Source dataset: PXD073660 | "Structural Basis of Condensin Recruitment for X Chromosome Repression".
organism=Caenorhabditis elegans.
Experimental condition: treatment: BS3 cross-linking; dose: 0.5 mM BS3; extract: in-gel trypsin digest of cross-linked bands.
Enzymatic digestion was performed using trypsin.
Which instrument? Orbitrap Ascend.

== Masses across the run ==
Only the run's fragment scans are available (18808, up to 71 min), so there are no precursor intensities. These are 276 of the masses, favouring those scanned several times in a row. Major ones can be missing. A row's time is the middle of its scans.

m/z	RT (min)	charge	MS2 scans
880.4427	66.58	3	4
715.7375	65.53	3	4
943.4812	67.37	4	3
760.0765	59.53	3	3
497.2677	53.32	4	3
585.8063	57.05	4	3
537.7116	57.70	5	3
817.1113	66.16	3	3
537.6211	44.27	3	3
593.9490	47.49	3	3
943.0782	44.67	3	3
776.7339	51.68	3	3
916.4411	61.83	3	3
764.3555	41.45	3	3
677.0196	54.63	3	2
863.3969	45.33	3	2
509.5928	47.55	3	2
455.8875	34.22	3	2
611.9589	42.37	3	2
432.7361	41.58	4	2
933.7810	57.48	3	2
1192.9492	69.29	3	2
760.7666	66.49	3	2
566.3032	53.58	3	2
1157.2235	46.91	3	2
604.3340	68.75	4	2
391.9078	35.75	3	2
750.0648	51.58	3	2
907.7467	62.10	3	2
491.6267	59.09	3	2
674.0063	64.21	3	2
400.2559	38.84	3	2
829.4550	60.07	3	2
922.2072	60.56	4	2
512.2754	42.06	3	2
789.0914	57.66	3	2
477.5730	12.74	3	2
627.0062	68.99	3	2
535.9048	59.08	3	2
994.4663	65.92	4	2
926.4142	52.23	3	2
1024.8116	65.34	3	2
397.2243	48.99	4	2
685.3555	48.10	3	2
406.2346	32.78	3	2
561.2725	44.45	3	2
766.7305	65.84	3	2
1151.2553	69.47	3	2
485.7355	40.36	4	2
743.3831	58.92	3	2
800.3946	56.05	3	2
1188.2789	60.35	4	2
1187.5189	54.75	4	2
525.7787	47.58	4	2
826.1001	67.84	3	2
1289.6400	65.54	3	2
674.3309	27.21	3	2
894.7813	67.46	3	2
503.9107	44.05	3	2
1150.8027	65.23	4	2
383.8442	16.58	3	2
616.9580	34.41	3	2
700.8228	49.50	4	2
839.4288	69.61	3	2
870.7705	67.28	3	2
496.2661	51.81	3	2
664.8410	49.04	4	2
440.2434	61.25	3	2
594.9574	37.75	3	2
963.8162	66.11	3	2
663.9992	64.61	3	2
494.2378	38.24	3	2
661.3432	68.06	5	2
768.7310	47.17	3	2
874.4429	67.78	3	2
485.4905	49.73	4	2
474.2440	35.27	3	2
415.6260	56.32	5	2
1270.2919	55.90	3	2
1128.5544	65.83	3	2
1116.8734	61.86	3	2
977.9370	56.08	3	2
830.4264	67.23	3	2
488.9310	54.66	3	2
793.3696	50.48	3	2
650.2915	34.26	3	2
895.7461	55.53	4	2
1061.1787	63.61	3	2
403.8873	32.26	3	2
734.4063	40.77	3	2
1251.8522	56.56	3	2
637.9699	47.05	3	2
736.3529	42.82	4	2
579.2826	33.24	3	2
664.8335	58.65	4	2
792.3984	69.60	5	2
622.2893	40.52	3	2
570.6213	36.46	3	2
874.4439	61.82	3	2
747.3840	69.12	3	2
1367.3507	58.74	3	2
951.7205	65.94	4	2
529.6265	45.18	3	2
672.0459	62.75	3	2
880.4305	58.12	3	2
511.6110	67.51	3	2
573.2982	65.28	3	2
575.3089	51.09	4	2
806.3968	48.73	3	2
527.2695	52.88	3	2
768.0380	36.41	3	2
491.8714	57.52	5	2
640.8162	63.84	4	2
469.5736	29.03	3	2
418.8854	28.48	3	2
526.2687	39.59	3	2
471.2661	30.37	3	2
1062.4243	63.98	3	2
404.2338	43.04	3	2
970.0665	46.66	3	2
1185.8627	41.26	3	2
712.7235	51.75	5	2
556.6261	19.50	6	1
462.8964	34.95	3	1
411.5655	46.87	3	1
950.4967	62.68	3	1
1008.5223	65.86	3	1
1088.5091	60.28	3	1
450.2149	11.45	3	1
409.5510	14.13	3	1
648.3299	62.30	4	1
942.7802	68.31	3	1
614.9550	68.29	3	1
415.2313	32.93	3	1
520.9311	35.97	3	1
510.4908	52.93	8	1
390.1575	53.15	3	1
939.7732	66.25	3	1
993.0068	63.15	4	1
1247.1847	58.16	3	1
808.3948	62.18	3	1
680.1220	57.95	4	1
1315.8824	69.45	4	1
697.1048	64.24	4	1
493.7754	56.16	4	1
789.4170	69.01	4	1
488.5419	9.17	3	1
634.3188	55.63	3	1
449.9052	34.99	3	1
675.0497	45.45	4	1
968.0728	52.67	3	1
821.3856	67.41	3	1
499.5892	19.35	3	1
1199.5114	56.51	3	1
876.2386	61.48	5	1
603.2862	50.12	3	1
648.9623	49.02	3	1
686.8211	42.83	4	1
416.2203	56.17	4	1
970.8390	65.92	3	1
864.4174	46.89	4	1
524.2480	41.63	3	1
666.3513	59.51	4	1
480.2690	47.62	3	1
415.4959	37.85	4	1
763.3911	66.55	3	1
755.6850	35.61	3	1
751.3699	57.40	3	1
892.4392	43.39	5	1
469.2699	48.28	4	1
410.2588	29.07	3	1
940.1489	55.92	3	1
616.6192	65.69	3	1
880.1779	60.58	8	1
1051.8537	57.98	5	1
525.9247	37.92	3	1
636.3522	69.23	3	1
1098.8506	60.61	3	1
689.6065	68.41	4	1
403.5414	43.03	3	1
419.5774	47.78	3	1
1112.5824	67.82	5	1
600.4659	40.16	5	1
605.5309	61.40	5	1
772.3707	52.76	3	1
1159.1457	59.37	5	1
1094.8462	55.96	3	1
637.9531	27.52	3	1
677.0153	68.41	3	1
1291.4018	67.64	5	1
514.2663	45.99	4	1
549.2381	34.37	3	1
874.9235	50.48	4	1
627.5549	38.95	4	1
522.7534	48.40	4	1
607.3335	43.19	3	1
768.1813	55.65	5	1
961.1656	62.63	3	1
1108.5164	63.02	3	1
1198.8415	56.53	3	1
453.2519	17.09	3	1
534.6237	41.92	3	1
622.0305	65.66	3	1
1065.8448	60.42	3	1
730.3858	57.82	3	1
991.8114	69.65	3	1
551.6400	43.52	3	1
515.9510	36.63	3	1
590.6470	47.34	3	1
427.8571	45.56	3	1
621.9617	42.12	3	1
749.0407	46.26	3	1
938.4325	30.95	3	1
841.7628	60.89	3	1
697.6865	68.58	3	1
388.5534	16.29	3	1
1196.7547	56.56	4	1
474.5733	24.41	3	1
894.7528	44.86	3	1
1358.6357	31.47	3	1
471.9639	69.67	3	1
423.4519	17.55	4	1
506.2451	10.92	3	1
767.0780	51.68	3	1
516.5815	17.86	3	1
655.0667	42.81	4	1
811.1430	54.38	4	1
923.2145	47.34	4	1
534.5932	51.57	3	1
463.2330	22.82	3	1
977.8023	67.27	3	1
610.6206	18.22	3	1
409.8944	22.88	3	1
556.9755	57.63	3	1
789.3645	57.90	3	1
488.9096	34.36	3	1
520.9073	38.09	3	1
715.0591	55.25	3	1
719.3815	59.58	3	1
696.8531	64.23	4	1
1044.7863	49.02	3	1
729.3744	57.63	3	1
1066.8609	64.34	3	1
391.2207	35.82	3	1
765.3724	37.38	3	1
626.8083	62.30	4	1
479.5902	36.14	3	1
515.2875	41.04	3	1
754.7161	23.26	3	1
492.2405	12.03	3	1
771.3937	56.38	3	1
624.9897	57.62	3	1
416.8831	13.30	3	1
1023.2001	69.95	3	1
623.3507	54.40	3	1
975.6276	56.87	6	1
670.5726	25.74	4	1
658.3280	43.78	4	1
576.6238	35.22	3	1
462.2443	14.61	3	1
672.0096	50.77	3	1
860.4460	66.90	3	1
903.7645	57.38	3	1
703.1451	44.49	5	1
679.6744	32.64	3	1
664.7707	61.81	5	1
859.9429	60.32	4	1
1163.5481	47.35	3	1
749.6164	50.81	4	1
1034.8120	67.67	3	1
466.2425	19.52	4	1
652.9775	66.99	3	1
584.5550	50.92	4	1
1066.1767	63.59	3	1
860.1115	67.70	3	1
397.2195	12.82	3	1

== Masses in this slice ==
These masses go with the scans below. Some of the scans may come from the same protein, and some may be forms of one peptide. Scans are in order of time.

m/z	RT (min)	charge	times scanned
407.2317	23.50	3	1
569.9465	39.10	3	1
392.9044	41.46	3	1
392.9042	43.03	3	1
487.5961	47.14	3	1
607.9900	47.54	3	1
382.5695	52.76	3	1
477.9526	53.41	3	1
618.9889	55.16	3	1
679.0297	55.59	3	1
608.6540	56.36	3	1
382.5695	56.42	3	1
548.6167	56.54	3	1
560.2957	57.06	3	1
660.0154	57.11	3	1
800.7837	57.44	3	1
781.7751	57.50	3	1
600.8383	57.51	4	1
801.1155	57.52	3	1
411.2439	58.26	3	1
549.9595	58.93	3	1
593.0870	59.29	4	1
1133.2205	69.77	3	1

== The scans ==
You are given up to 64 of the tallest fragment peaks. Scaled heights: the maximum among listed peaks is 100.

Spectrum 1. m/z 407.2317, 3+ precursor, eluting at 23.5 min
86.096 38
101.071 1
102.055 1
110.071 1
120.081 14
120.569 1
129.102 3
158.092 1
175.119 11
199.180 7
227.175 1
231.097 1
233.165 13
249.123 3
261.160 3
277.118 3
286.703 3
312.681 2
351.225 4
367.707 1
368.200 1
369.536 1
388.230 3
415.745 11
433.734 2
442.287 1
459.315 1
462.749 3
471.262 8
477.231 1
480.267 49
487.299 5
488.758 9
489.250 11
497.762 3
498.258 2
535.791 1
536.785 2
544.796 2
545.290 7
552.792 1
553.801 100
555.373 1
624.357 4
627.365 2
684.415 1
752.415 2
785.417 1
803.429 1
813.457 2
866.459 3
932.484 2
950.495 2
Peaks accounted for:
y1 +R: 175.12
y3 +KR: 459.32
y4++ +I: 286.70
y5++ +E: 351.23
y6++ +E: 415.75
y7++ +E: 480.27
y8++ +F: 553.80
y8+++: 369.54
b2 +IF: 261.16
y1-NH3: 158.09
y3-NH3: 442.29
y4-NH3: 555.37
y5-NH3: 684.42
y6-NH3: 813.46
y7-H2O++: 471.26
y8-H2O++: 544.80
y8-NH3++: 545.29
a2: 233.17
internal-FE-CO: 249.12
internal-FE: 277.12
immonium L/I: 86.10
immonium E: 102.06
immonium F: 120.08
Peptide matches:
- IFEEEIKRR [99%]
Protein: Chromosome condensation protein dpy-27 (dpy-27, P48996)

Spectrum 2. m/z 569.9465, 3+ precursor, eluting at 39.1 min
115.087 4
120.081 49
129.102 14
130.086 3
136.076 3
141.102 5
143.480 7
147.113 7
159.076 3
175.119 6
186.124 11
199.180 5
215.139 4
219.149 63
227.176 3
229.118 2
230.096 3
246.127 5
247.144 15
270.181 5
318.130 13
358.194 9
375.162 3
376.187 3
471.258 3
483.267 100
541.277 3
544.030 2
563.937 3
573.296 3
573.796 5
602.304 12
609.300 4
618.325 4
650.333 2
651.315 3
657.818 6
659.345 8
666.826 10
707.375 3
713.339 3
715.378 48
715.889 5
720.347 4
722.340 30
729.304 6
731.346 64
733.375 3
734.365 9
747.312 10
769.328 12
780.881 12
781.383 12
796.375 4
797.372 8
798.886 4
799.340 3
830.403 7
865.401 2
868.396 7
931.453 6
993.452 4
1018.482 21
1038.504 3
Peaks accounted for:
y1 +K: 147.11
y5: 471.26
y6 +F: 618.33
y7 +P: 715.38
y7++: 358.19
y8 +D: 830.40
y9 +T: 931.45
y10 +S: 1018.48
y11++ +K: 573.80
y12++ +G: 602.30
y13++ +E: 666.83
y14++ +E: 731.35
y15++ +V: 780.88
b2 +FV: 247.14
b3 +E: 376.19
b9: 993.45
y1-H2O: 129.10
y1-NH3: 130.09
y13-H2O++: 657.82
y14-H2O++: 722.34
a2: 219.15
prec-H2O+++: 563.94
internal-GK: 186.12
internal-VE: 229.12
immonium F: 120.08
y15++ iso1: 781.38
Peptide matches:
- FVEEGKSTDPFD[Dehydrated]GGIK [85%]
Protein: Chromosome condensation protein dpy-27 (dpy-27, P48996)

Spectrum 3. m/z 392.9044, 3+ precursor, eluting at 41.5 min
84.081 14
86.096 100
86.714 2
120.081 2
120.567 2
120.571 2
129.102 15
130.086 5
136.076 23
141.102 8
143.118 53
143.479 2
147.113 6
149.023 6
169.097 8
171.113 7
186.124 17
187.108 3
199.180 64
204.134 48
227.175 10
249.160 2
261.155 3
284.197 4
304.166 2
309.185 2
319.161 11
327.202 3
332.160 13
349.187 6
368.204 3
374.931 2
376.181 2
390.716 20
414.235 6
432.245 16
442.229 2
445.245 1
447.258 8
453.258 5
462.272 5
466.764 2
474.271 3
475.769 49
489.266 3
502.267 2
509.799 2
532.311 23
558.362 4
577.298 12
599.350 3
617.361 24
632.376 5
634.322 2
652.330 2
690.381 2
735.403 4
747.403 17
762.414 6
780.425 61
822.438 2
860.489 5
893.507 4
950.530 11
Peaks accounted for:
y1 +K: 147.11
y2 +G: 204.13
y3 +D: 319.16
y4 +I: 432.25
y5 +K[Carbamidomethyl]: 617.36
y5++: 309.19
y6 +Y: 780.43
y6++: 390.72
y7 +I: 893.51
y7++: 447.26
y8 +G: 950.53
y8++: 475.77
y9++ +L: 532.31
b2 +LL: 227.18
b3 +G: 284.20
y1-H2O: 129.10
y1-NH3: 130.09
y2-H2O: 186.12
y2-NH3: 187.11
y4-H2O: 414.24
y5-H2O: 599.35
y6-H2O: 762.41
y8-H2O++: 466.76
a2: 199.18
internal-LG-CO: 143.12
internal-LG: 171.11
internal-YK[Carbamidomethyl]: 349.19
internal-IYK[Carbamidomethyl]: 462.27
internal-YK[Carbamidomethyl]ID: 577.30
immonium K-NH3: 84.08
immonium L/I: 86.10
immonium Y: 136.08
Peptide matches:
- LLGIYK[Carbamidomethyl]IDGK [75%]
Protein: Chromosome condensation protein dpy-27 (dpy-27, P48996), if the peptide is right

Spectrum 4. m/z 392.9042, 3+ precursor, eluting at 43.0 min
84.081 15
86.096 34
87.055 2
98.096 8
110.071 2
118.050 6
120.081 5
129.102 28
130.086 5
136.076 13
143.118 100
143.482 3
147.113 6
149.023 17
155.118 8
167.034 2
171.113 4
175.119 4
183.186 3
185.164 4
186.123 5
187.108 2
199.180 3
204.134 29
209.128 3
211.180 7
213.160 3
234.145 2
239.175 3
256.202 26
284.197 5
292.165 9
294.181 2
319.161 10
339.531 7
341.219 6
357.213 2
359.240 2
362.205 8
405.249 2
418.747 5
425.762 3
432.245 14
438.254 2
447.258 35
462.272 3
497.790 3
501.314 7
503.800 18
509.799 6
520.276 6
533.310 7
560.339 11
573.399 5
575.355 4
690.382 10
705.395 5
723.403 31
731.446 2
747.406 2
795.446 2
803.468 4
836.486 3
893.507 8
Peaks accounted for:
y1 +K: 147.11
y2 +G: 204.13
y3 +D: 319.16
y4 +I: 432.25
y5 +K: 560.34
y6 +Y: 723.40
y6++: 362.21
y7 +I: 836.49
y7++: 418.75
y8 +G: 893.51
y8++: 447.26
y9++ +L: 503.80
b1 +[Carbamidomethyl]-L: 171.11
b2 +L: 284.20
b3 +G: 341.22
y1-H2O: 129.10
y1-NH3: 130.09
y2-H2O: 186.12
y2-NH3: 187.11
y6-H2O: 705.40
y8-H2O++: 438.25
a1: 143.12
a2: 256.20
internal-YK: 292.17
internal-KID: 357.21
internal-IYK: 405.25
internal-GIYK: 462.27
internal-YKID: 520.28
immonium K-NH3: 84.08
immonium L/I: 86.10
immonium Y: 136.08
Peptide matches:
- [Carbamidomethyl]-LLGIYKIDGK [85%]
Protein: Chromosome condensation protein dpy-27 (dpy-27, P48996)

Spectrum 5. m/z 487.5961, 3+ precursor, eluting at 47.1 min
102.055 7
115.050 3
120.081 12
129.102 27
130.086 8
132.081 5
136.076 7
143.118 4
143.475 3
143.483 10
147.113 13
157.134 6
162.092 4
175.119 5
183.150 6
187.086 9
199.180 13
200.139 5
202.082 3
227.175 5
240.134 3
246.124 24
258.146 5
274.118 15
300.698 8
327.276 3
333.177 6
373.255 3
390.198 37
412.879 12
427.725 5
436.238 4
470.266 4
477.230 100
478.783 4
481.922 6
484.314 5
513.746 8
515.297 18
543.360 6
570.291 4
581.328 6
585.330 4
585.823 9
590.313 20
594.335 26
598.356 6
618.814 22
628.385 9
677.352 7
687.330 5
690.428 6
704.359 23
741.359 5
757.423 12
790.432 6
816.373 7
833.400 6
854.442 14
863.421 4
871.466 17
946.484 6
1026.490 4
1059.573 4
Peaks accounted for:
y1 +K: 147.11
y3 +GE: 333.18
y4 +G: 390.20
y5 +S: 477.23
y6 +L: 590.31
y7 +N: 704.36
y8 +E: 833.40
y9 +I: 946.48
y10 +L: 1059.57
y11++ +K: 594.34
b2 +SW: 274.12
b4 +KL: 515.30
b5 +I: 628.39
b6 +E: 757.42
b7 +N: 871.47
b7++: 436.24
y1-H2O: 129.10
y1-NH3: 130.09
y2-H2O: 258.15
y7-NH3: 687.33
y8-NH3: 816.37
y11-H2O++: 585.33
y11-NH3++: 585.82
b7-NH3: 854.44
b7-NH3++: 427.73
a2: 246.12
prec-NH3+++: 481.92
internal-GG: 115.05
internal-LI-CO: 199.18
internal-SGG: 202.08
internal-LI: 227.18
internal-KLIE: 484.31
immonium E: 102.06
Peptide matches:
- SWKLIENLSGGEK [99%]
Protein: Chromosome condensation protein dpy-27 (dpy-27, P48996)

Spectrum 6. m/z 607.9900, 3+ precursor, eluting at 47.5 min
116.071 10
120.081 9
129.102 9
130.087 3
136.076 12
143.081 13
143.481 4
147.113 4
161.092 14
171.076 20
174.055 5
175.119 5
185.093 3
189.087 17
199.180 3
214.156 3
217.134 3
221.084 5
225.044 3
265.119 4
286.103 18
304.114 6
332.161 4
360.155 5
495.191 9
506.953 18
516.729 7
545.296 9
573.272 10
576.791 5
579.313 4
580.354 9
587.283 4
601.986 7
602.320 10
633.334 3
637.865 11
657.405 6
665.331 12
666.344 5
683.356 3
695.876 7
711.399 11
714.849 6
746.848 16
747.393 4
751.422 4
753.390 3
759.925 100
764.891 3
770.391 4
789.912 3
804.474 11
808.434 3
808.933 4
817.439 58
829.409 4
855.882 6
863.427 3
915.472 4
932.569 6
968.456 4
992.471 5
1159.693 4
Peaks accounted for:
y1 +K: 147.11
y6: 657.41
y7 +F: 804.47
y8 +K: 932.57
y11 +GGI: 1159.69
y11++: 580.35
y12++ +D: 637.87
y13++ +F: 711.40
y14++ +P: 759.93
y14+++: 506.95
y15++ +D: 817.44
y15+++: 545.30
b2 +ST: 189.09
b3 +D: 304.11
y1-H2O: 129.10
y1-NH3: 130.09
y15-H2O++: 808.43
y15-NH3++: 808.93
b2-H2O: 171.08
b3-H2O: 286.10
a2: 161.09
prec-H2O+++: 601.99
internal-DPF: 360.16
internal-PFDGGI: 587.28
immonium F: 120.08
prec-H2O+++ iso1: 602.32
Peptide matches:
- STDPFDGGIKFSVRPAK [99%]
Protein: Chromosome condensation protein dpy-27 (dpy-27, P48996)

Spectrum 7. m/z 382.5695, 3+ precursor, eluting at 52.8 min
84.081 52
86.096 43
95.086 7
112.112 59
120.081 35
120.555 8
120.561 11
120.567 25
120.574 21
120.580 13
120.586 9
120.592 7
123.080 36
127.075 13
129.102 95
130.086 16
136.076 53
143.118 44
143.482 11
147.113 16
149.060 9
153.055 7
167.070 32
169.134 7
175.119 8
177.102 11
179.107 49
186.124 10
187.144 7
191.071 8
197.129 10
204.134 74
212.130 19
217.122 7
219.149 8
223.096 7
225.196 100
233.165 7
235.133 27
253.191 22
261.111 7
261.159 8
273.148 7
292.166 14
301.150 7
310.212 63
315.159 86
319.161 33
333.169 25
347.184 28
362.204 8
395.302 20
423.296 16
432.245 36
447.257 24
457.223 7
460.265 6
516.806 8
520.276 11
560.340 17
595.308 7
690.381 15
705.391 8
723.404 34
Relative to scan 4, the neutral mass is about 31.00 Da lighter. The peaks in common include scan 4's y1, y2, y3, y4, y5, y6, y6++ and y8++. Shifted by that mass: that scan's b2 to 253.19, b3 to 310.21.
Peaks accounted for:
y1 +K: 147.11
y2 +G: 204.13
y3 +D: 319.16
y4 +I: 432.25
y5 +K: 560.34
y6 +Y: 723.40
y6++: 362.20
y8++ +GI: 447.26
b2 +[Delta:H(2)C(2)]-LL: 253.19
b3 +G: 310.21
b4 +I: 423.30
y1-H2O: 129.10
y1-NH3: 130.09
y2-H2O: 186.12
y3-H2O: 301.15
y6-H2O: 705.39
a1: 112.11
a2: 225.20
a4: 395.30
internal-YK: 292.17
internal-YKID: 520.28
immonium K-NH3: 84.08
immonium L/I: 86.10
immonium Y: 136.08
Peptide matches:
- [Delta:H(2)C(2)]-LLGIYKIDGK [85%]
Protein: Chromosome condensation protein dpy-27 (dpy-27, P48996)

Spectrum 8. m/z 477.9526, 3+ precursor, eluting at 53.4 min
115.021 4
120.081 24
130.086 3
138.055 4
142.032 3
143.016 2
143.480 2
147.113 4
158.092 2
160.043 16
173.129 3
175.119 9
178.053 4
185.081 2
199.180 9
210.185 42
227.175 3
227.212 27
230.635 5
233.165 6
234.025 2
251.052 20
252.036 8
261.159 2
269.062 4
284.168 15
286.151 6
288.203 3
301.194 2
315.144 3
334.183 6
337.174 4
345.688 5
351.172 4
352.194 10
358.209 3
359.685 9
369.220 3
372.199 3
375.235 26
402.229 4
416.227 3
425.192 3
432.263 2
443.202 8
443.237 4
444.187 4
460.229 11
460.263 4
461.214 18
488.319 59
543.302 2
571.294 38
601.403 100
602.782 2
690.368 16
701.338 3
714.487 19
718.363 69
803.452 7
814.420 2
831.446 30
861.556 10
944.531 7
Peaks accounted for:
y1 +R: 175.12
y2 +L: 288.20
y3 +S: 375.24
y4 +I: 488.32
y5 +I: 601.40
y6 +I: 714.49
y7 +F: 861.56
b3 +TRN: 372.20
b4 +A: 443.24
b5 +Q: 571.29
b5++: 286.15
b6 +F: 718.36
b6++: 359.69
b7 +I: 831.45
b7++: 416.23
b8 +I: 944.53
y1-NH3: 158.09
y3-NH3: 358.21
b6-NH3: 701.34
b6-NH3++: 351.17
b7-NH3: 814.42
a5: 543.30
a6: 690.37
a7: 803.45
internal-II-CO: 199.18
internal-II: 227.18
internal-FI-CO: 233.17
internal-FI: 261.16
internal-NAQF: 461.21
immonium F: 120.08
Peptide matches:
- TRNAQFIIISLR [99%]
Protein: Chromosome condensation protein dpy-27 (dpy-27, P48996)

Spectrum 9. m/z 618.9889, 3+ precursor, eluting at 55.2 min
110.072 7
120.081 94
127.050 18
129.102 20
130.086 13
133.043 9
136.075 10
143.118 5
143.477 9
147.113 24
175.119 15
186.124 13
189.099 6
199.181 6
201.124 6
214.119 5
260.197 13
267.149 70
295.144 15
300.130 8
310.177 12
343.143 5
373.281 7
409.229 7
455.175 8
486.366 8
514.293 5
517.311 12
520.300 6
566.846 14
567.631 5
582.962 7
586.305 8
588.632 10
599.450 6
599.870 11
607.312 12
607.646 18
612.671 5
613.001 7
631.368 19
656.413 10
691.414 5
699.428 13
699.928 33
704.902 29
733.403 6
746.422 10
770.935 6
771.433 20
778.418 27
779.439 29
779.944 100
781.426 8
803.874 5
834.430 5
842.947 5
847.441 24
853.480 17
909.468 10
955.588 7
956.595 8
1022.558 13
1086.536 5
Peaks accounted for:
y1 +K: 147.11
y2 +Y: 310.18
y9++: 517.31
y10++ +V: 566.85
y11++ +E: 631.37
y12++ +F: 704.90
y13++ +M[Oxidation]: 778.42
b2 +[Carbamidomethyl]-NQ: 300.13
y1-H2O: 129.10
y1-NH3: 130.09
y13-CH4SO++: 746.42
immonium F: 120.08
immonium Y: 136.08
Peptide matches:
- [Carbamidomethyl]-NQM[Oxidation]FEVGNRLLGIYK [70%]
Protein: Chromosome condensation protein dpy-27 (dpy-27, P48996), if the peptide is right

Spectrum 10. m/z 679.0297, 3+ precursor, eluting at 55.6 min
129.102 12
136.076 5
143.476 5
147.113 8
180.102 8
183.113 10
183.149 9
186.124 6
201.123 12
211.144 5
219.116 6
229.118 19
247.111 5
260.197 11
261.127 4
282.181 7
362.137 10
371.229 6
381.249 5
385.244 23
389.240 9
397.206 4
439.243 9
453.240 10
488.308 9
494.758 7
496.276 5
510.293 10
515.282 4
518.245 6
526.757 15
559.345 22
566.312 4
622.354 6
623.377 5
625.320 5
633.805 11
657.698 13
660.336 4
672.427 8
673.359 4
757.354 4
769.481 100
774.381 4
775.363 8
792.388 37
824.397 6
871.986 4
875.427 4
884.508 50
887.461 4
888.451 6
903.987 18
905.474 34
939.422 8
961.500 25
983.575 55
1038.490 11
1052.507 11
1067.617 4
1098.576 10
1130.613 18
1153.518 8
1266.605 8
Peaks accounted for:
y1 +K: 147.11
y2 +I: 260.20
y3 +E: 389.24
y4 +V: 488.31
y5 +A: 559.35
y6 +I: 672.43
y7 +P: 769.48
y7++: 385.24
y8 +D: 884.51
y9 +V: 983.58
y10 +M[Oxidation]: 1130.61
y11++ +I: 622.35
y16++: 903.99
y17++ +D: 961.50
b2 +ID: 229.12
b5 +GKT: 515.28
b7 +YN: 792.39
b8 +I: 905.47
b8++: 453.24
b9 +M[Oxidation]: 1052.51
b9++: 526.76
b11 +VD: 1266.61
b11++: 633.81
b16++: 888.45
y1-H2O: 129.10
y3-H2O: 371.23
y16-CH4SO++: 871.99
b4-NH3: 397.21
b6-H2O: 660.34
b7-NH3: 775.36
b8-H2O: 887.46
b9-NH3++: 518.25
a2: 201.12
prec-CH4SO+++: 657.70
prec-NH3+++: 673.36
internal-PI-CO: 183.15
internal-GK: 186.12
internal-PI: 211.14
internal-M[Oxidation]V-CO: 219.12
internal-M[Oxidation]V: 247.11
internal-IM[Oxidation]: 261.13
internal-PIA: 282.18
internal-M[Oxidation]VD: 362.14
internal-PIAV: 381.25
internal-PIAVE: 510.29
internal-PIAVEI: 623.38
immonium Y: 136.08
Peptide matches:
- IDGKTYNIM[Oxidation]VDPIAVEIK [99%]
Protein: Chromosome condensation protein dpy-27 (dpy-27, P48996)

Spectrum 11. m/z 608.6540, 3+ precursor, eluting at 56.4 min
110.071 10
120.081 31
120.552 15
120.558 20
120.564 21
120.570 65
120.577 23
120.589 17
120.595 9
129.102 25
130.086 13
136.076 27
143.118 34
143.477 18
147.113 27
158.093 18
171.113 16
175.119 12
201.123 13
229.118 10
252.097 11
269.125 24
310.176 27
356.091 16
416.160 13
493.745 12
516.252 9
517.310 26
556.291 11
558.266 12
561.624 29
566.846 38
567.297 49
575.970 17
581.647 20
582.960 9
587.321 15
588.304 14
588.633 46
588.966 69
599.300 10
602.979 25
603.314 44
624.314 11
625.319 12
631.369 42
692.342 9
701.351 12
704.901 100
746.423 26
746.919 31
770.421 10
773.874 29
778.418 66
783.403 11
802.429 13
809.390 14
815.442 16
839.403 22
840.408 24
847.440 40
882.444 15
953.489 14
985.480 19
Peaks accounted for:
y1 +K: 147.11
y2 +Y: 310.18
y9++: 517.31
y10++ +V: 566.85
y11++ +E: 631.37
y12++ +F: 704.90
y13++ +M[Oxidation]: 778.42
b2 +[Delta:H(2)C(2)]-NQ: 269.13
b3 +M[Oxidation]: 416.16
b12++: 701.35
y1-H2O: 129.10
y1-NH3: 130.09
y13-CH4SO++: 746.42
b2-NH3: 252.10
b12-H2O++: 692.34
prec-CH4SO+++: 587.32
prec-NH3+++: 602.98
immonium F: 120.08
immonium Y: 136.08
prec-NH3+++ iso1: 603.31
y13-CH4SO++ iso1: 746.92
Peptide matches:
- [Delta:H(2)C(2)]-NQM[Oxidation]FEVGNRLLGIYK [75%]
Protein: Chromosome condensation protein dpy-27 (dpy-27, P48996), if the peptide is right

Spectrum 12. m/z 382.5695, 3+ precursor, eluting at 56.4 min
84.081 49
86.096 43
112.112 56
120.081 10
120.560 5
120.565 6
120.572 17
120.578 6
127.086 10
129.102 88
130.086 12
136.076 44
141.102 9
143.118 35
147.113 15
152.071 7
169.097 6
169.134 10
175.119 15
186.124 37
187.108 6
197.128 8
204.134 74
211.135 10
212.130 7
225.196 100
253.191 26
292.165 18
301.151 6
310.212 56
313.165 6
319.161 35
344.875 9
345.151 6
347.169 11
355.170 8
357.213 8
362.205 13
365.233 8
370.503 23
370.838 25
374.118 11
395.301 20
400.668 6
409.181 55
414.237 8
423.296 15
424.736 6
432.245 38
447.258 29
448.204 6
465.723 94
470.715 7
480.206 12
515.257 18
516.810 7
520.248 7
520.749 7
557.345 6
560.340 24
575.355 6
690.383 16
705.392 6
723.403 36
Same precursor as scan 7, but 4 min later. Shared peaks include that scan's y1, y2, y3, y4, y5, y6, y6++ and y8++.
Peaks accounted for:
y1 +K: 147.11
y2 +G: 204.13
y3 +D: 319.16
y4 +I: 432.25
y5 +K: 560.34
y6 +Y: 723.40
y6++: 362.21
y8++ +GI: 447.26
b2 +[Delta:H(2)C(2)]-LL: 253.19
b3 +G: 310.21
b4 +I: 423.30
y1-H2O: 129.10
y1-NH3: 130.09
y2-H2O: 186.12
y2-NH3: 187.11
y3-H2O: 301.15
y4-H2O: 414.24
y6-H2O: 705.39
a1: 112.11
a2: 225.20
a4: 395.30
internal-YK: 292.17
internal-KID: 357.21
immonium K-NH3: 84.08
immonium L/I: 86.10
immonium Y: 136.08
Peptide matches:
- [Delta:H(2)C(2)]-LLGIYKIDGK [85%]
Protein: Chromosome condensation protein dpy-27 (dpy-27, P48996)

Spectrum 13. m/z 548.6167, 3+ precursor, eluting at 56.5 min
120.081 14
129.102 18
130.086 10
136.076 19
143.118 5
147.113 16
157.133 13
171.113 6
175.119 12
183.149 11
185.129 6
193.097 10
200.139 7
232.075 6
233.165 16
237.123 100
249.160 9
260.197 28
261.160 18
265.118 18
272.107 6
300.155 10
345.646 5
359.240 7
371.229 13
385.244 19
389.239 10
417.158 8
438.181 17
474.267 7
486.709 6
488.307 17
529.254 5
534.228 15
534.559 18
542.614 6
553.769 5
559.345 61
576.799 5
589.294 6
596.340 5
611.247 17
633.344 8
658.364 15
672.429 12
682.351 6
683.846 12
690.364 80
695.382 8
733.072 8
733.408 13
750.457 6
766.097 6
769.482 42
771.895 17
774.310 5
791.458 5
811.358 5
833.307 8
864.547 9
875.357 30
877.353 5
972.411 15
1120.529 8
Against scan 10, the neutral mass is about 391.24 Da lighter. Recurring here: that scan's y1, y2, y3, y4, y5, y6, y7 and y7++. Moved by the same mass: scan 10's b11 to 875.36 (b7 here).
Peaks accounted for:
y1 +K: 147.11
y2 +I: 260.20
y3 +E: 389.24
y4 +V: 488.31
y5 +A: 559.35
y6 +I: 672.43
y7 +P: 769.48
y7++: 385.24
y10++ +M[Oxidation]VD[Cation:Na]: 576.80
y11++ +I: 633.34
y12++ +N: 690.36
y13++ +Y: 771.90
b2 +TY: 265.12
b7: 875.36
b8 +P: 972.41
y1-H2O: 129.10
y1-NH3: 130.09
y3-H2O: 371.23
y12-CH4SO++: 658.36
b7-CH4SO: 811.36
a2: 237.12
prec-H2O+++: 542.61
internal-AV-CO: 143.12
internal-IA-CO: 157.13
internal-AV: 171.11
internal-IA: 185.13
internal-AVE: 300.16
immonium Y: 136.08
Peptide matches:
- TYNIM[Oxidation]VDPIAVEIK with a sodium ion in place of a proton (+21.982 Da) (unlocalised) [90%]
Protein: Chromosome condensation protein dpy-27 (dpy-27, P48996)

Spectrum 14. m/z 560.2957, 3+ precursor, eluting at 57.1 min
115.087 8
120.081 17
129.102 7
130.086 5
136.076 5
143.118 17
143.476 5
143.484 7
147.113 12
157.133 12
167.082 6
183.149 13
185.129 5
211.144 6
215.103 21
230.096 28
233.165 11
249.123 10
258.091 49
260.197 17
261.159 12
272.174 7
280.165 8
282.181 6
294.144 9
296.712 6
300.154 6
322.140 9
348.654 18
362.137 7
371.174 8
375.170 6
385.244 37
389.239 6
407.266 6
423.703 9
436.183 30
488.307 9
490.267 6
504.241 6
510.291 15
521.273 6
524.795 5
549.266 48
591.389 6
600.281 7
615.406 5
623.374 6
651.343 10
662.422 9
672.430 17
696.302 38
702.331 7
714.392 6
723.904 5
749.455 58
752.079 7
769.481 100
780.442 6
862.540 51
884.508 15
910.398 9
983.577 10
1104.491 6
Relative to scan 13, the neutral mass is about 35.04 Da heavier. The peaks in common include that scan's y1, y2, y3, y4, y6, y7 and y7++. Shifted by that mass: scan 13's b7 to 910.40.
Peaks accounted for:
y1 +K: 147.11
y2 +I: 260.20
y3 +E: 389.24
y4 +V: 488.31
y6 +IA: 672.43
y7 +P: 769.48
y7++: 385.24
y8 +D: 884.51
y9 +V: 983.58
b2 +[Carbamidomethyl]-TY: 322.14
b3 +N: 436.18
b4 +I: 549.27
b5 +M[Oxidation]: 696.30
b7 +VD: 910.40
y1-H2O: 129.10
y1-NH3: 130.09
a2: 294.14
a4: 521.27
internal-IA-CO: 157.13
internal-PI-CO: 183.15
internal-IA: 185.13
internal-PI: 211.14
internal-VD: 215.10
internal-PIA: 282.18
internal-AVE: 300.15
internal-M[Oxidation]VD: 362.14
internal-NIM[Oxidation]: 375.17
internal-PIAVE: 510.29
internal-PIAVEI: 623.37
immonium Y: 136.08
Peptide matches:
- [Carbamidomethyl]-TYNIM[Oxidation]VDPIAVEIK [70%]
Protein: Chromosome condensation protein dpy-27 (dpy-27, P48996), if the peptide is right

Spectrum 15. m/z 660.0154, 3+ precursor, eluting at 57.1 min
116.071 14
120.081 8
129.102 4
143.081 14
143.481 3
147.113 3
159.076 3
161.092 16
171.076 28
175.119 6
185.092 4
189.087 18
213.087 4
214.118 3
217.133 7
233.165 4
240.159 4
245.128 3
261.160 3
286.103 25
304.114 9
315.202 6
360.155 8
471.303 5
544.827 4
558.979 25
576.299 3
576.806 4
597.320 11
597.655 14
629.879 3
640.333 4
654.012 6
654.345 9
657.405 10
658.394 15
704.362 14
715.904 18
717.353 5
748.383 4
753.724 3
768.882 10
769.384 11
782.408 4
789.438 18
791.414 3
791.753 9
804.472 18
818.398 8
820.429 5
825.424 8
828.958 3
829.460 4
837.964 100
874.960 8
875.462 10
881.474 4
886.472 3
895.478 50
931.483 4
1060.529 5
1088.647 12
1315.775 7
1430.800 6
Peaks accounted for:
y1 +K: 147.11
y9: 1088.65
y9++: 544.83
y11++ +GI: 629.88
y12 +G: 1315.78
y12++: 658.39
y13 +D: 1430.80
y13++: 715.90
y14++ +F: 789.44
y15++ +P: 837.96
y15+++: 558.98
y16++ +D: 895.48
y16+++: 597.32
b2 +ST: 189.09
b3 +D: 304.11
y1-H2O: 129.10
y15-H2O++: 828.96
y15-NH3++: 829.46
y16-H2O++: 886.47
b2-H2O: 171.08
b3-H2O: 286.10
a2: 161.09
prec-H2O+++: 654.01
prec-NH3+++: 654.35
internal-DP-CO: 185.09
internal-DP: 213.09
internal-PF-CO: 217.13
internal-PF: 245.13
internal-DPF: 360.16
immonium F: 120.08
y16+++ iso1: 597.66
Peptide matches:
- STDPFDGGIKFS[Formyl]VRPAKK [15%]
- STDPFDGGIK[Formyl]FSVRPAKK [15%]
- STDPFDGGIKFSVRPAK[Formyl]K [10%]
Positional isomers that this scan does not fully resolve.
Protein: Chromosome condensation protein dpy-27 (dpy-27, P48996), if the peptide is right

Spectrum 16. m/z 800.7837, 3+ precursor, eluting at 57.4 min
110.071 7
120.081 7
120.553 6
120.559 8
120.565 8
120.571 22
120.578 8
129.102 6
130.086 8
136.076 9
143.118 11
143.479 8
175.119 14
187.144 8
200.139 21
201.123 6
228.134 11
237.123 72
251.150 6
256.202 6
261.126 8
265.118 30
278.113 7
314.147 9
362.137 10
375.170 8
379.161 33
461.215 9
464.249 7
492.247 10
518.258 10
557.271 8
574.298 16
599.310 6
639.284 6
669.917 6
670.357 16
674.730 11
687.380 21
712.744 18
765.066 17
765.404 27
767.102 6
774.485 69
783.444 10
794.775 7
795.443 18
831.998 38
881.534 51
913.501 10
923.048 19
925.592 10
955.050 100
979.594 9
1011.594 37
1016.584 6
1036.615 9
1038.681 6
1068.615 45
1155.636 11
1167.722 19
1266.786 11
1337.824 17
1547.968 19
Relative to scan 13, this peptide measures about 756.50 Da heavier. Shared peaks include that scan's b2. Shifted by that mass, divided by the ion's charge: scan 13's y10++ to 955.05 (y16++ here), y11++ to 1011.59 (y17++ here), y12++ to 1068.62 (y18++ here).
Peaks accounted for:
y3++ +ILK: 187.14
y7: 925.59
y8 +I: 1038.68
y9 +E: 1167.72
y10 +V: 1266.79
y11 +A: 1337.82
y13 +PI: 1547.97
y13++: 774.49
y14++ +D: 832.00
y15++ +V: 881.53
y16++ +M[Oxidation]: 955.05
y17++ +I: 1011.59
y17+++: 674.73
y18++ +N: 1068.62
y18+++: 712.74
y19+++ +Y: 767.10
b2 +TY: 265.12
b3 +N: 379.16
b4 +I: 492.25
b5 +M[Oxidation]: 639.28
y1-H2O: 129.10
y1-NH3: 130.09
y16-CH4SO++: 923.05
y17-CH4SO++: 979.59
y18-CH4SO++: 1036.62
b3-NH3: 362.14
a2: 237.12
a4: 464.25
prec-H2O+++: 794.78
internal-NI-CO: 200.14
internal-NI: 228.13
internal-IM[Oxidation]: 261.13
internal-YN: 278.11
internal-NIM[Oxidation]: 375.17
immonium Y: 136.08
Peptide matches:
- TYNIM[Oxidation]VDPIAVEIK[Carbamidomethyl]NRPILK [65%]
Protein: Chromosome condensation protein dpy-27 (dpy-27, P48996), if the peptide is right

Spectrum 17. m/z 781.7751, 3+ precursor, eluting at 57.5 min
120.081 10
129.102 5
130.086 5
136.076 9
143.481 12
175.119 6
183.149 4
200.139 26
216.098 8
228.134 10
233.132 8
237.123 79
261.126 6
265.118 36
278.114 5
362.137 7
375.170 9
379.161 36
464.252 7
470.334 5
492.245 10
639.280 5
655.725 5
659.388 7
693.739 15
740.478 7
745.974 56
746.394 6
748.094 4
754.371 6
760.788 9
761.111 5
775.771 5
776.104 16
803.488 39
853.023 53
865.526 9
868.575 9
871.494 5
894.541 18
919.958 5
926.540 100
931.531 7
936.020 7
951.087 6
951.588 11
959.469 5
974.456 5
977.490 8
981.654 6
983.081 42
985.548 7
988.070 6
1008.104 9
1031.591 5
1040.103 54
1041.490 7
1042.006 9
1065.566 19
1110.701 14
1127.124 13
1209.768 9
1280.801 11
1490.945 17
Compared with scan 13, this peptide measures about 699.48 Da heavier. The peaks in common include scan 13's b2. Shifted by that mass, divided by the ion's charge: scan 13's y10++ to 926.54 (y16++ here), y11++ to 983.08 (y17++ here), y12++ to 1040.10 (y18++ here).
Peaks accounted for:
y4: 470.33
y6 +NR: 740.48
y7 +K: 868.58
y8 +I: 981.65
y9 +E: 1110.70
y10 +V: 1209.77
y11 +A: 1280.80
y13 +PI: 1490.95
y13++: 745.97
y14++ +D: 803.49
y15++ +V: 853.02
y16++ +M[Oxidation]: 926.54
y17++ +I: 983.08
y17+++: 655.73
y18++ +N: 1040.10
y18+++: 693.74
y19+++ +Y: 748.09
b2 +TY: 265.12
b3 +N: 379.16
b4 +I: 492.25
b5 +M[Oxidation]: 639.28
y1-H2O: 129.10
y1-NH3: 130.09
y16-CH4SO++: 894.54
y17-CH4SO++: 951.09
y18-CH4SO++: 1008.10
y18-NH3++: 1031.59
b3-NH3: 362.14
a2: 237.12
a4: 464.25
prec-H2O+++: 775.77
prec-NH3+++: 776.10
internal-NI-CO: 200.14
internal-NI: 228.13
internal-IM[Oxidation]-CO: 233.13
internal-IM[Oxidation]: 261.13
internal-YN: 278.11
internal-NIM[Oxidation]: 375.17
immonium Y: 136.08
y17-CH4SO++ iso1: 951.59
Peptide matches:
- TYNIM[Oxidation]VDPIAVEIKNRPILK [99%]
Protein: Chromosome condensation protein dpy-27 (dpy-27, P48996)

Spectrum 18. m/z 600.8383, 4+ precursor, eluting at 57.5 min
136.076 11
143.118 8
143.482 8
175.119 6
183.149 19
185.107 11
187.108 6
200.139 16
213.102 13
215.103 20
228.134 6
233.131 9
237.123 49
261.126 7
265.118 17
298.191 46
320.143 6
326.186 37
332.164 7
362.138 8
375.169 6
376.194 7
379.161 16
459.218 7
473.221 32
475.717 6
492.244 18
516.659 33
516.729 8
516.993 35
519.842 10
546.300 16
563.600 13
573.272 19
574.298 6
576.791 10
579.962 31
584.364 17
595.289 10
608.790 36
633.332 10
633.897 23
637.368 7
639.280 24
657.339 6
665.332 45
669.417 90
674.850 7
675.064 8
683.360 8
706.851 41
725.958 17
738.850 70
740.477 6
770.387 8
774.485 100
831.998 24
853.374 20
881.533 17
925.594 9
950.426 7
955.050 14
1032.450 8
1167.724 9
Against scan 17, this peptide measures about 57.02 Da heavier. Shared peaks include scan 17's b2, b3, b4, b5 and y6. Shifted by that mass, divided by the ion's charge: that scan's y7 to 925.59, y9 to 1167.72, y13++ to 774.49, y14++ to 832.00, y15++ to 881.53.
Peaks accounted for:
y6: 740.48
y7 +K[Carbamidomethyl]: 925.59
y8++ +I: 519.84
y9 +E: 1167.72
y9++: 584.36
y10++ +V: 633.90
y11++ +A: 669.42
y12++ +I: 725.96
y13++ +P: 774.49
y13+++: 516.66
y14++ +D: 832.00
y15++ +V: 881.53
y16++ +M[Oxidation]: 955.05
b2 +TY: 265.12
b3 +N: 379.16
b4 +I: 492.24
b5 +M[Oxidation]: 639.28
b7 +VD: 853.37
b8 +P: 950.43
b3-NH3: 362.14
a2: 237.12
internal-VD-CO: 187.11
internal-NI-CO: 200.14
internal-VD: 215.10
internal-NI: 228.13
internal-IM[Oxidation]-CO: 233.13
internal-IM[Oxidation]: 261.13
internal-NIM[Oxidation]: 375.17
immonium Y: 136.08
y13+++ iso1: 516.99
Peptide matches:
- TYNIM[Oxidation]VDPIAVEIK[Carbamidomethyl]NRPILK [65%]
- TYNIM[Oxidation]VDPIAVEIKNRPILK[Carbamidomethyl] [25%]
Positional isomers that this scan does not fully resolve.
Protein: Chromosome condensation protein dpy-27 (dpy-27, P48996)

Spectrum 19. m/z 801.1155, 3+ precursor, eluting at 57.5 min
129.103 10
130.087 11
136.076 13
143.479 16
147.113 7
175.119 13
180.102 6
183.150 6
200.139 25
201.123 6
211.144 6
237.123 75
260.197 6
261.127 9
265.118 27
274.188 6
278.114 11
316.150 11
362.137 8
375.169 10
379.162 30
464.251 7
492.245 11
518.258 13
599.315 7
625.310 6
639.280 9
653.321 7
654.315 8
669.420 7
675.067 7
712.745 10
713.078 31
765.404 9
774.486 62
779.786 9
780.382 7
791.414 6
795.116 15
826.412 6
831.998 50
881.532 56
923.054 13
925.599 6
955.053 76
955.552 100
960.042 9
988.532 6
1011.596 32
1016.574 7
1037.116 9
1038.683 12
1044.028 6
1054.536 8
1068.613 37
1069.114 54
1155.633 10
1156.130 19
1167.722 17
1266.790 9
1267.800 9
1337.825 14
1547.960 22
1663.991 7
Peaks accounted for:
y1 +K: 147.11
y2 +L: 260.20
y14: 1663.99
y16++ +M[Oxidation]V: 955.55
y18++ +NI: 1069.11
y18+++: 713.08
b2 +TY: 265.12
b3 +N: 379.16
b4 +I: 492.25
b5 +M[Oxidation]: 639.28
y1-H2O: 129.10
y1-NH3: 130.09
b3-NH3: 362.14
a2: 237.12
a4: 464.25
internal-NIM[Oxidation]: 375.17
immonium Y: 136.08
Peptide matches:
- TYNIM[Oxidation]VDPIAVEIK[Carboxymethyl]NRPILK [30%]
Protein: Chromosome condensation protein dpy-27 (dpy-27, P48996), if the peptide is right

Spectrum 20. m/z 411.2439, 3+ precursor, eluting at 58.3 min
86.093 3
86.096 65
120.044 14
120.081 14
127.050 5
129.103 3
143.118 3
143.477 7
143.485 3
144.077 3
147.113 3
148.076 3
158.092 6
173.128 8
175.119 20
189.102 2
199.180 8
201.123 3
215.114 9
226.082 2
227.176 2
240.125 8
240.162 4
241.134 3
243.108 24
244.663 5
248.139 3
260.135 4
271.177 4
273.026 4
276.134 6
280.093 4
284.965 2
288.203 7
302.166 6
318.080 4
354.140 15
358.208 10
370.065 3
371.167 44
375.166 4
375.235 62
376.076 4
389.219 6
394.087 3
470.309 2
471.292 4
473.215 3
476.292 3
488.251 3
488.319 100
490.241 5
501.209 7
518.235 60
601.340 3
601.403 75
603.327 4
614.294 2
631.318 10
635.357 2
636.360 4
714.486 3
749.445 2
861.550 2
Against scan 8, the neutral mass is about 200.13 Da lighter. Shared peaks include scan 8's y1, y2, y3, y4, y5, y6 and y7. Moved by the same mass: that scan's b4 to 243.11 (b2 here), b5 to 371.17 (b3 here), b6 to 518.24 (b4 here), b7 to 631.32 (b5 here).
Peaks accounted for:
y1 +R: 175.12
y2 +L: 288.20
y3 +S: 375.24
y4 +I: 488.32
y4++: 244.66
y5 +I: 601.40
y6 +I: 714.49
y7 +F: 861.55
b2 +[Carbamidomethyl]-NA: 243.11
b3 +Q: 371.17
b4 +F: 518.24
b5 +I: 631.32
y1-NH3: 158.09
y2-NH3: 271.18
y3-NH3: 358.21
y4-H2O: 470.31
y4-NH3: 471.29
b2-NH3: 226.08
b3-NH3: 354.14
b4-NH3: 501.21
b5-NH3: 614.29
a1: 144.08
a2: 215.11
a4: 490.24
a5: 603.33
internal-IS-CO: 173.13
internal-II-CO: 199.18
internal-IS: 201.12
internal-II: 227.18
internal-QF-CO: 248.14
internal-QF: 276.13
internal-QFI: 389.22
immonium L/I: 86.10
immonium F: 120.08
Peptide matches:
- [Carbamidomethyl]-NAQFIIISLR [70%]
Protein: Chromosome condensation protein dpy-27 (dpy-27, P48996) (or a close relative), if the peptide is right

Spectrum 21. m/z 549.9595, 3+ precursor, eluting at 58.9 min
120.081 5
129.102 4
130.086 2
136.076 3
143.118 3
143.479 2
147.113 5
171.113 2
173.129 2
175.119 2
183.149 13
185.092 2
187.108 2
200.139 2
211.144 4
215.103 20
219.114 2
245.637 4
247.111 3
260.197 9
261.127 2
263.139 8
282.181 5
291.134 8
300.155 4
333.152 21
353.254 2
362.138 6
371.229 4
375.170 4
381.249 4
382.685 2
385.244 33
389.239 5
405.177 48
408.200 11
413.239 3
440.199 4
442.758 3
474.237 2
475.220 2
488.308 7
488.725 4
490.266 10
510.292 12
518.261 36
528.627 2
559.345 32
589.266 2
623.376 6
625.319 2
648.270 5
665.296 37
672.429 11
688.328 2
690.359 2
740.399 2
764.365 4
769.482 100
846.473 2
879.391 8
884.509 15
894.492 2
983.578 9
Compared with scan 13, this peptide measures about 4.03 Da heavier. Shared peaks include that scan's y1, y2, y3, y4, y5, y6, y7 and y7++. Shifted by that mass: scan 13's b7 to 879.39.
Peaks accounted for:
y1 +K: 147.11
y2 +I: 260.20
y3 +E: 389.24
y4 +V: 488.31
y5 +A: 559.35
y6 +I: 672.43
y7 +P: 769.48
y7++: 385.24
y8 +D: 884.51
y8++: 442.76
y9 +V: 983.58
b2 +[Delta:H(2)C(2)]-TY: 291.13
b3 +N: 405.18
b4 +I: 518.26
b5 +M[Oxidation]: 665.30
b6 +V: 764.37
b7 +D: 879.39
y1-H2O: 129.10
y1-NH3: 130.09
y3-H2O: 371.23
b5-NH3: 648.27
a2: 263.14
a4: 490.27
prec-CH4SO+++: 528.63
internal-AV-CO: 143.12
internal-AV: 171.11
internal-PI-CO: 183.15
internal-VD-CO: 187.11
internal-PI: 211.14
internal-VD: 215.10
internal-M[Oxidation]V-CO: 219.11
internal-M[Oxidation]V: 247.11
internal-IM[Oxidation]: 261.13
internal-PIA: 282.18
internal-AVE: 300.16
internal-M[Oxidation]VD: 362.14
internal-NIM[Oxidation]: 375.17
internal-PIAV: 381.25
internal-IAVE: 413.24
internal-NIM[Oxidation]V: 474.24
internal-IM[Oxidation]VD: 475.22
internal-PIAVE: 510.29
internal-PIAVEI: 623.38
immonium Y: 136.08
Peptide matches:
- [Delta:H(2)C(2)]-TYNIM[Oxidation]VDPIAVEIK [90%]
Protein: Chromosome condensation protein dpy-27 (dpy-27, P48996)

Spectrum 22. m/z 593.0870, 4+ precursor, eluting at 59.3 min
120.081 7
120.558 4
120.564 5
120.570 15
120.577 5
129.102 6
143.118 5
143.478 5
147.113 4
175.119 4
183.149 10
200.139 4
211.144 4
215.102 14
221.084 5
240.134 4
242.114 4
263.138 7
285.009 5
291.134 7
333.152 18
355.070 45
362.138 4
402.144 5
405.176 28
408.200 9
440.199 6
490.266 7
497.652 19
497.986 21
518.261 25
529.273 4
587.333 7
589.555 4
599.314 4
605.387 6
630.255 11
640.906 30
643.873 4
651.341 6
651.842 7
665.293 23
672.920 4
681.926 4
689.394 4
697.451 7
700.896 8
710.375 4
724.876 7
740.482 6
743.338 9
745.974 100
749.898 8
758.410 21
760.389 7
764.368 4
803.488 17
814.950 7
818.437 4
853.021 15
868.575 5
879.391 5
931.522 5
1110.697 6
Relative to scan 17, the neutral mass is about 26.02 Da heavier. The peaks in common include scan 17's y6, y7, y9, y13++, y14++ and y15++. Shifted by that mass: that scan's b2 to 291.13, b3 to 405.18, b4 to 518.26, b5 to 665.29.
Peaks accounted for:
y1 +K: 147.11
y6: 740.48
y7 +K: 868.58
y9 +EI: 1110.70
y10++ +V: 605.39
y11++ +A: 640.91
y12++ +I: 697.45
y13++ +P: 745.97
y13+++: 497.65
y14++ +D: 803.49
y15++ +V: 853.02
b2 +[Delta:H(2)C(2)]-TY: 291.13
b3 +N: 405.18
b4 +I: 518.26
b5 +M[Oxidation]: 665.29
b6 +V: 764.37
b7 +D: 879.39
y1-H2O: 129.10
a2: 263.14
a4: 490.27
internal-PI-CO: 183.15
internal-PI: 211.14
internal-VD: 215.10
internal-M[Oxidation]VD: 362.14
y13+++ iso1: 497.99
Peptide matches:
- [Delta:H(2)C(2)]-TYNIM[Oxidation]VDPIAVEIKNRPILK [80%]
Protein: Chromosome condensation protein dpy-27 (dpy-27, P48996), if the peptide is right

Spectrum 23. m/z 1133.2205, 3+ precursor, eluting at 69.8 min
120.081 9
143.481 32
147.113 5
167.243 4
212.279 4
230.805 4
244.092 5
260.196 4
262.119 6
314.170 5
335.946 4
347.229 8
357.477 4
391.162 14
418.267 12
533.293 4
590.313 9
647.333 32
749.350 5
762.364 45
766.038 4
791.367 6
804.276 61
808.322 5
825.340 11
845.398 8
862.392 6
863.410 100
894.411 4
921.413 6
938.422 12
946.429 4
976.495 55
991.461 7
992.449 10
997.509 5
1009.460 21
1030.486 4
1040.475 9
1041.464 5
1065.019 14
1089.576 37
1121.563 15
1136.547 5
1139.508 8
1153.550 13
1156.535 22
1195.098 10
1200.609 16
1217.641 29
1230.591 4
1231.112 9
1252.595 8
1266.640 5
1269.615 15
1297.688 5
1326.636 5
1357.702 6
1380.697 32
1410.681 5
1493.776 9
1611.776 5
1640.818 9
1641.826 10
Peaks accounted for:
y1 +K: 147.11
y2 +L: 260.20
y3 +S: 347.23
y4 +A: 418.27
y5 +D: 533.29
y6 +G: 590.31
y7 +G: 647.33
y8 +N[Deamidated]: 762.36
y9 +T: 863.41
y10 +I: 976.50
y11 +L: 1089.58
y12 +Q: 1217.64
y13 +Y: 1380.70
y14 +L: 1493.78
y15 +M[Oxidation]: 1640.82
y20++: 1065.02
y21++ +L: 1121.56
y22++ +F: 1195.10
b2 +FN: 262.12
b3 +E: 391.16
b7: 825.34
b8 +L: 938.42
b9 +A: 1009.46
b10 +F: 1156.54
b11 +L: 1269.62
b12 +G: 1326.64
y9-H2O: 845.40
y12-NH3: 1200.61
b7-NH3: 808.32
b9-H2O: 991.46
b10-NH3: 1139.51
b11-NH3: 1252.60
b15-H2O: 1611.78
internal-NE: 244.09
internal-EAL: 314.17
immonium F: 120.08
y15 iso1: 1641.83
Peptide matches:
- FNEFSEALAFLGTTTQM[Oxidation]LYQLITN[Deamidated]GGDASLK [99%]
Protein: Chromosome condensation protein dpy-27 (dpy-27, P48996)

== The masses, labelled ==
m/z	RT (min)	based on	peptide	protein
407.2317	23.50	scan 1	IFEEEIKRR	dpy-27
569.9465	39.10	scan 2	FVEEGKSTDPFD[Dehydrated]GGIK	dpy-27
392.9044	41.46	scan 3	LLGIYK[Carbamidomethyl]IDGK (uncertain)	dpy-27, if the peptide is right
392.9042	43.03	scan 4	[Carbamidomethyl]-LLGIYKIDGK	dpy-27
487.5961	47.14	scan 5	SWKLIENLSGGEK	dpy-27
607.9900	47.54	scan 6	STDPFDGGIKFSVRPAK	dpy-27
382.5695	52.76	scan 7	[Delta:H(2)C(2)]-LLGIYKIDGK	dpy-27
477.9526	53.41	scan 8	TRNAQFIIISLR	dpy-27
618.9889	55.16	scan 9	[Carbamidomethyl]-NQM[Oxidation]FEVGNRLLGIYK (uncertain)	dpy-27, if the peptide is right
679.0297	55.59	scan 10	IDGKTYNIM[Oxidation]VDPIAVEIK	dpy-27
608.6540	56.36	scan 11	[Delta:H(2)C(2)]-NQM[Oxidation]FEVGNRLLGIYK (uncertain)	dpy-27, if the peptide is right
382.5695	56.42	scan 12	[Delta:H(2)C(2)]-LLGIYKIDGK	dpy-27
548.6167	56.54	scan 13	TYNIM[Oxidation]VDPIAVEIK + a sodium ion in place of a proton (+21.982 Da) (site open)	dpy-27
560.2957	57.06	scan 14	[Carbamidomethyl]-TYNIM[Oxidation]VDPIAVEIK (uncertain)	dpy-27, if the peptide is right
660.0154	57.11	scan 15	STDPFDGGIKFS[Formyl]VRPAKK (only a guess)	dpy-27, if the peptide is right
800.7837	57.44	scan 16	TYNIM[Oxidation]VDPIAVEIK[Carbamidomethyl]NRPILK (uncertain)	dpy-27, if the peptide is right
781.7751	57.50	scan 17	TYNIM[Oxidation]VDPIAVEIKNRPILK	dpy-27
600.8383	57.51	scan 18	TYNIM[Oxidation]VDPIAVEIK[Carbamidomethyl]NRPILK (site uncertain)	dpy-27
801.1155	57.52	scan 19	TYNIM[Oxidation]VDPIAVEIK[Carboxymethyl]NRPILK (only a guess)	dpy-27, if the peptide is right
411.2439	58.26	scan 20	[Carbamidomethyl]-NAQFIIISLR (uncertain)	dpy-27 (or a close relative), if the peptide is right
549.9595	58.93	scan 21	[Delta:H(2)C(2)]-TYNIM[Oxidation]VDPIAVEIK	dpy-27
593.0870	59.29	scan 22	[Delta:H(2)C(2)]-TYNIM[Oxidation]VDPIAVEIKNRPILK (uncertain)	dpy-27, if the peptide is right
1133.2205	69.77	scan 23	FNEFSEALAFLGTTTQM[Oxidation]LYQLITN[Deamidated]GGDASLK	dpy-27

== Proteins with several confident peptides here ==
- Scans 1, 2, 4, 5, 6, 7, 8, 10, 12, 13, 17, 18, 21 and 23: 10 peptides of Chromosome condensation protein dpy-27 (dpy-27, P48996). These scans cover residues 1183-1236, 1238-1250, 1297-1308 and 1318-1356 of its 1469 residues. Scans 3, 9, 11, 14, 15, 16, 19, 20 and 22 may belong here too.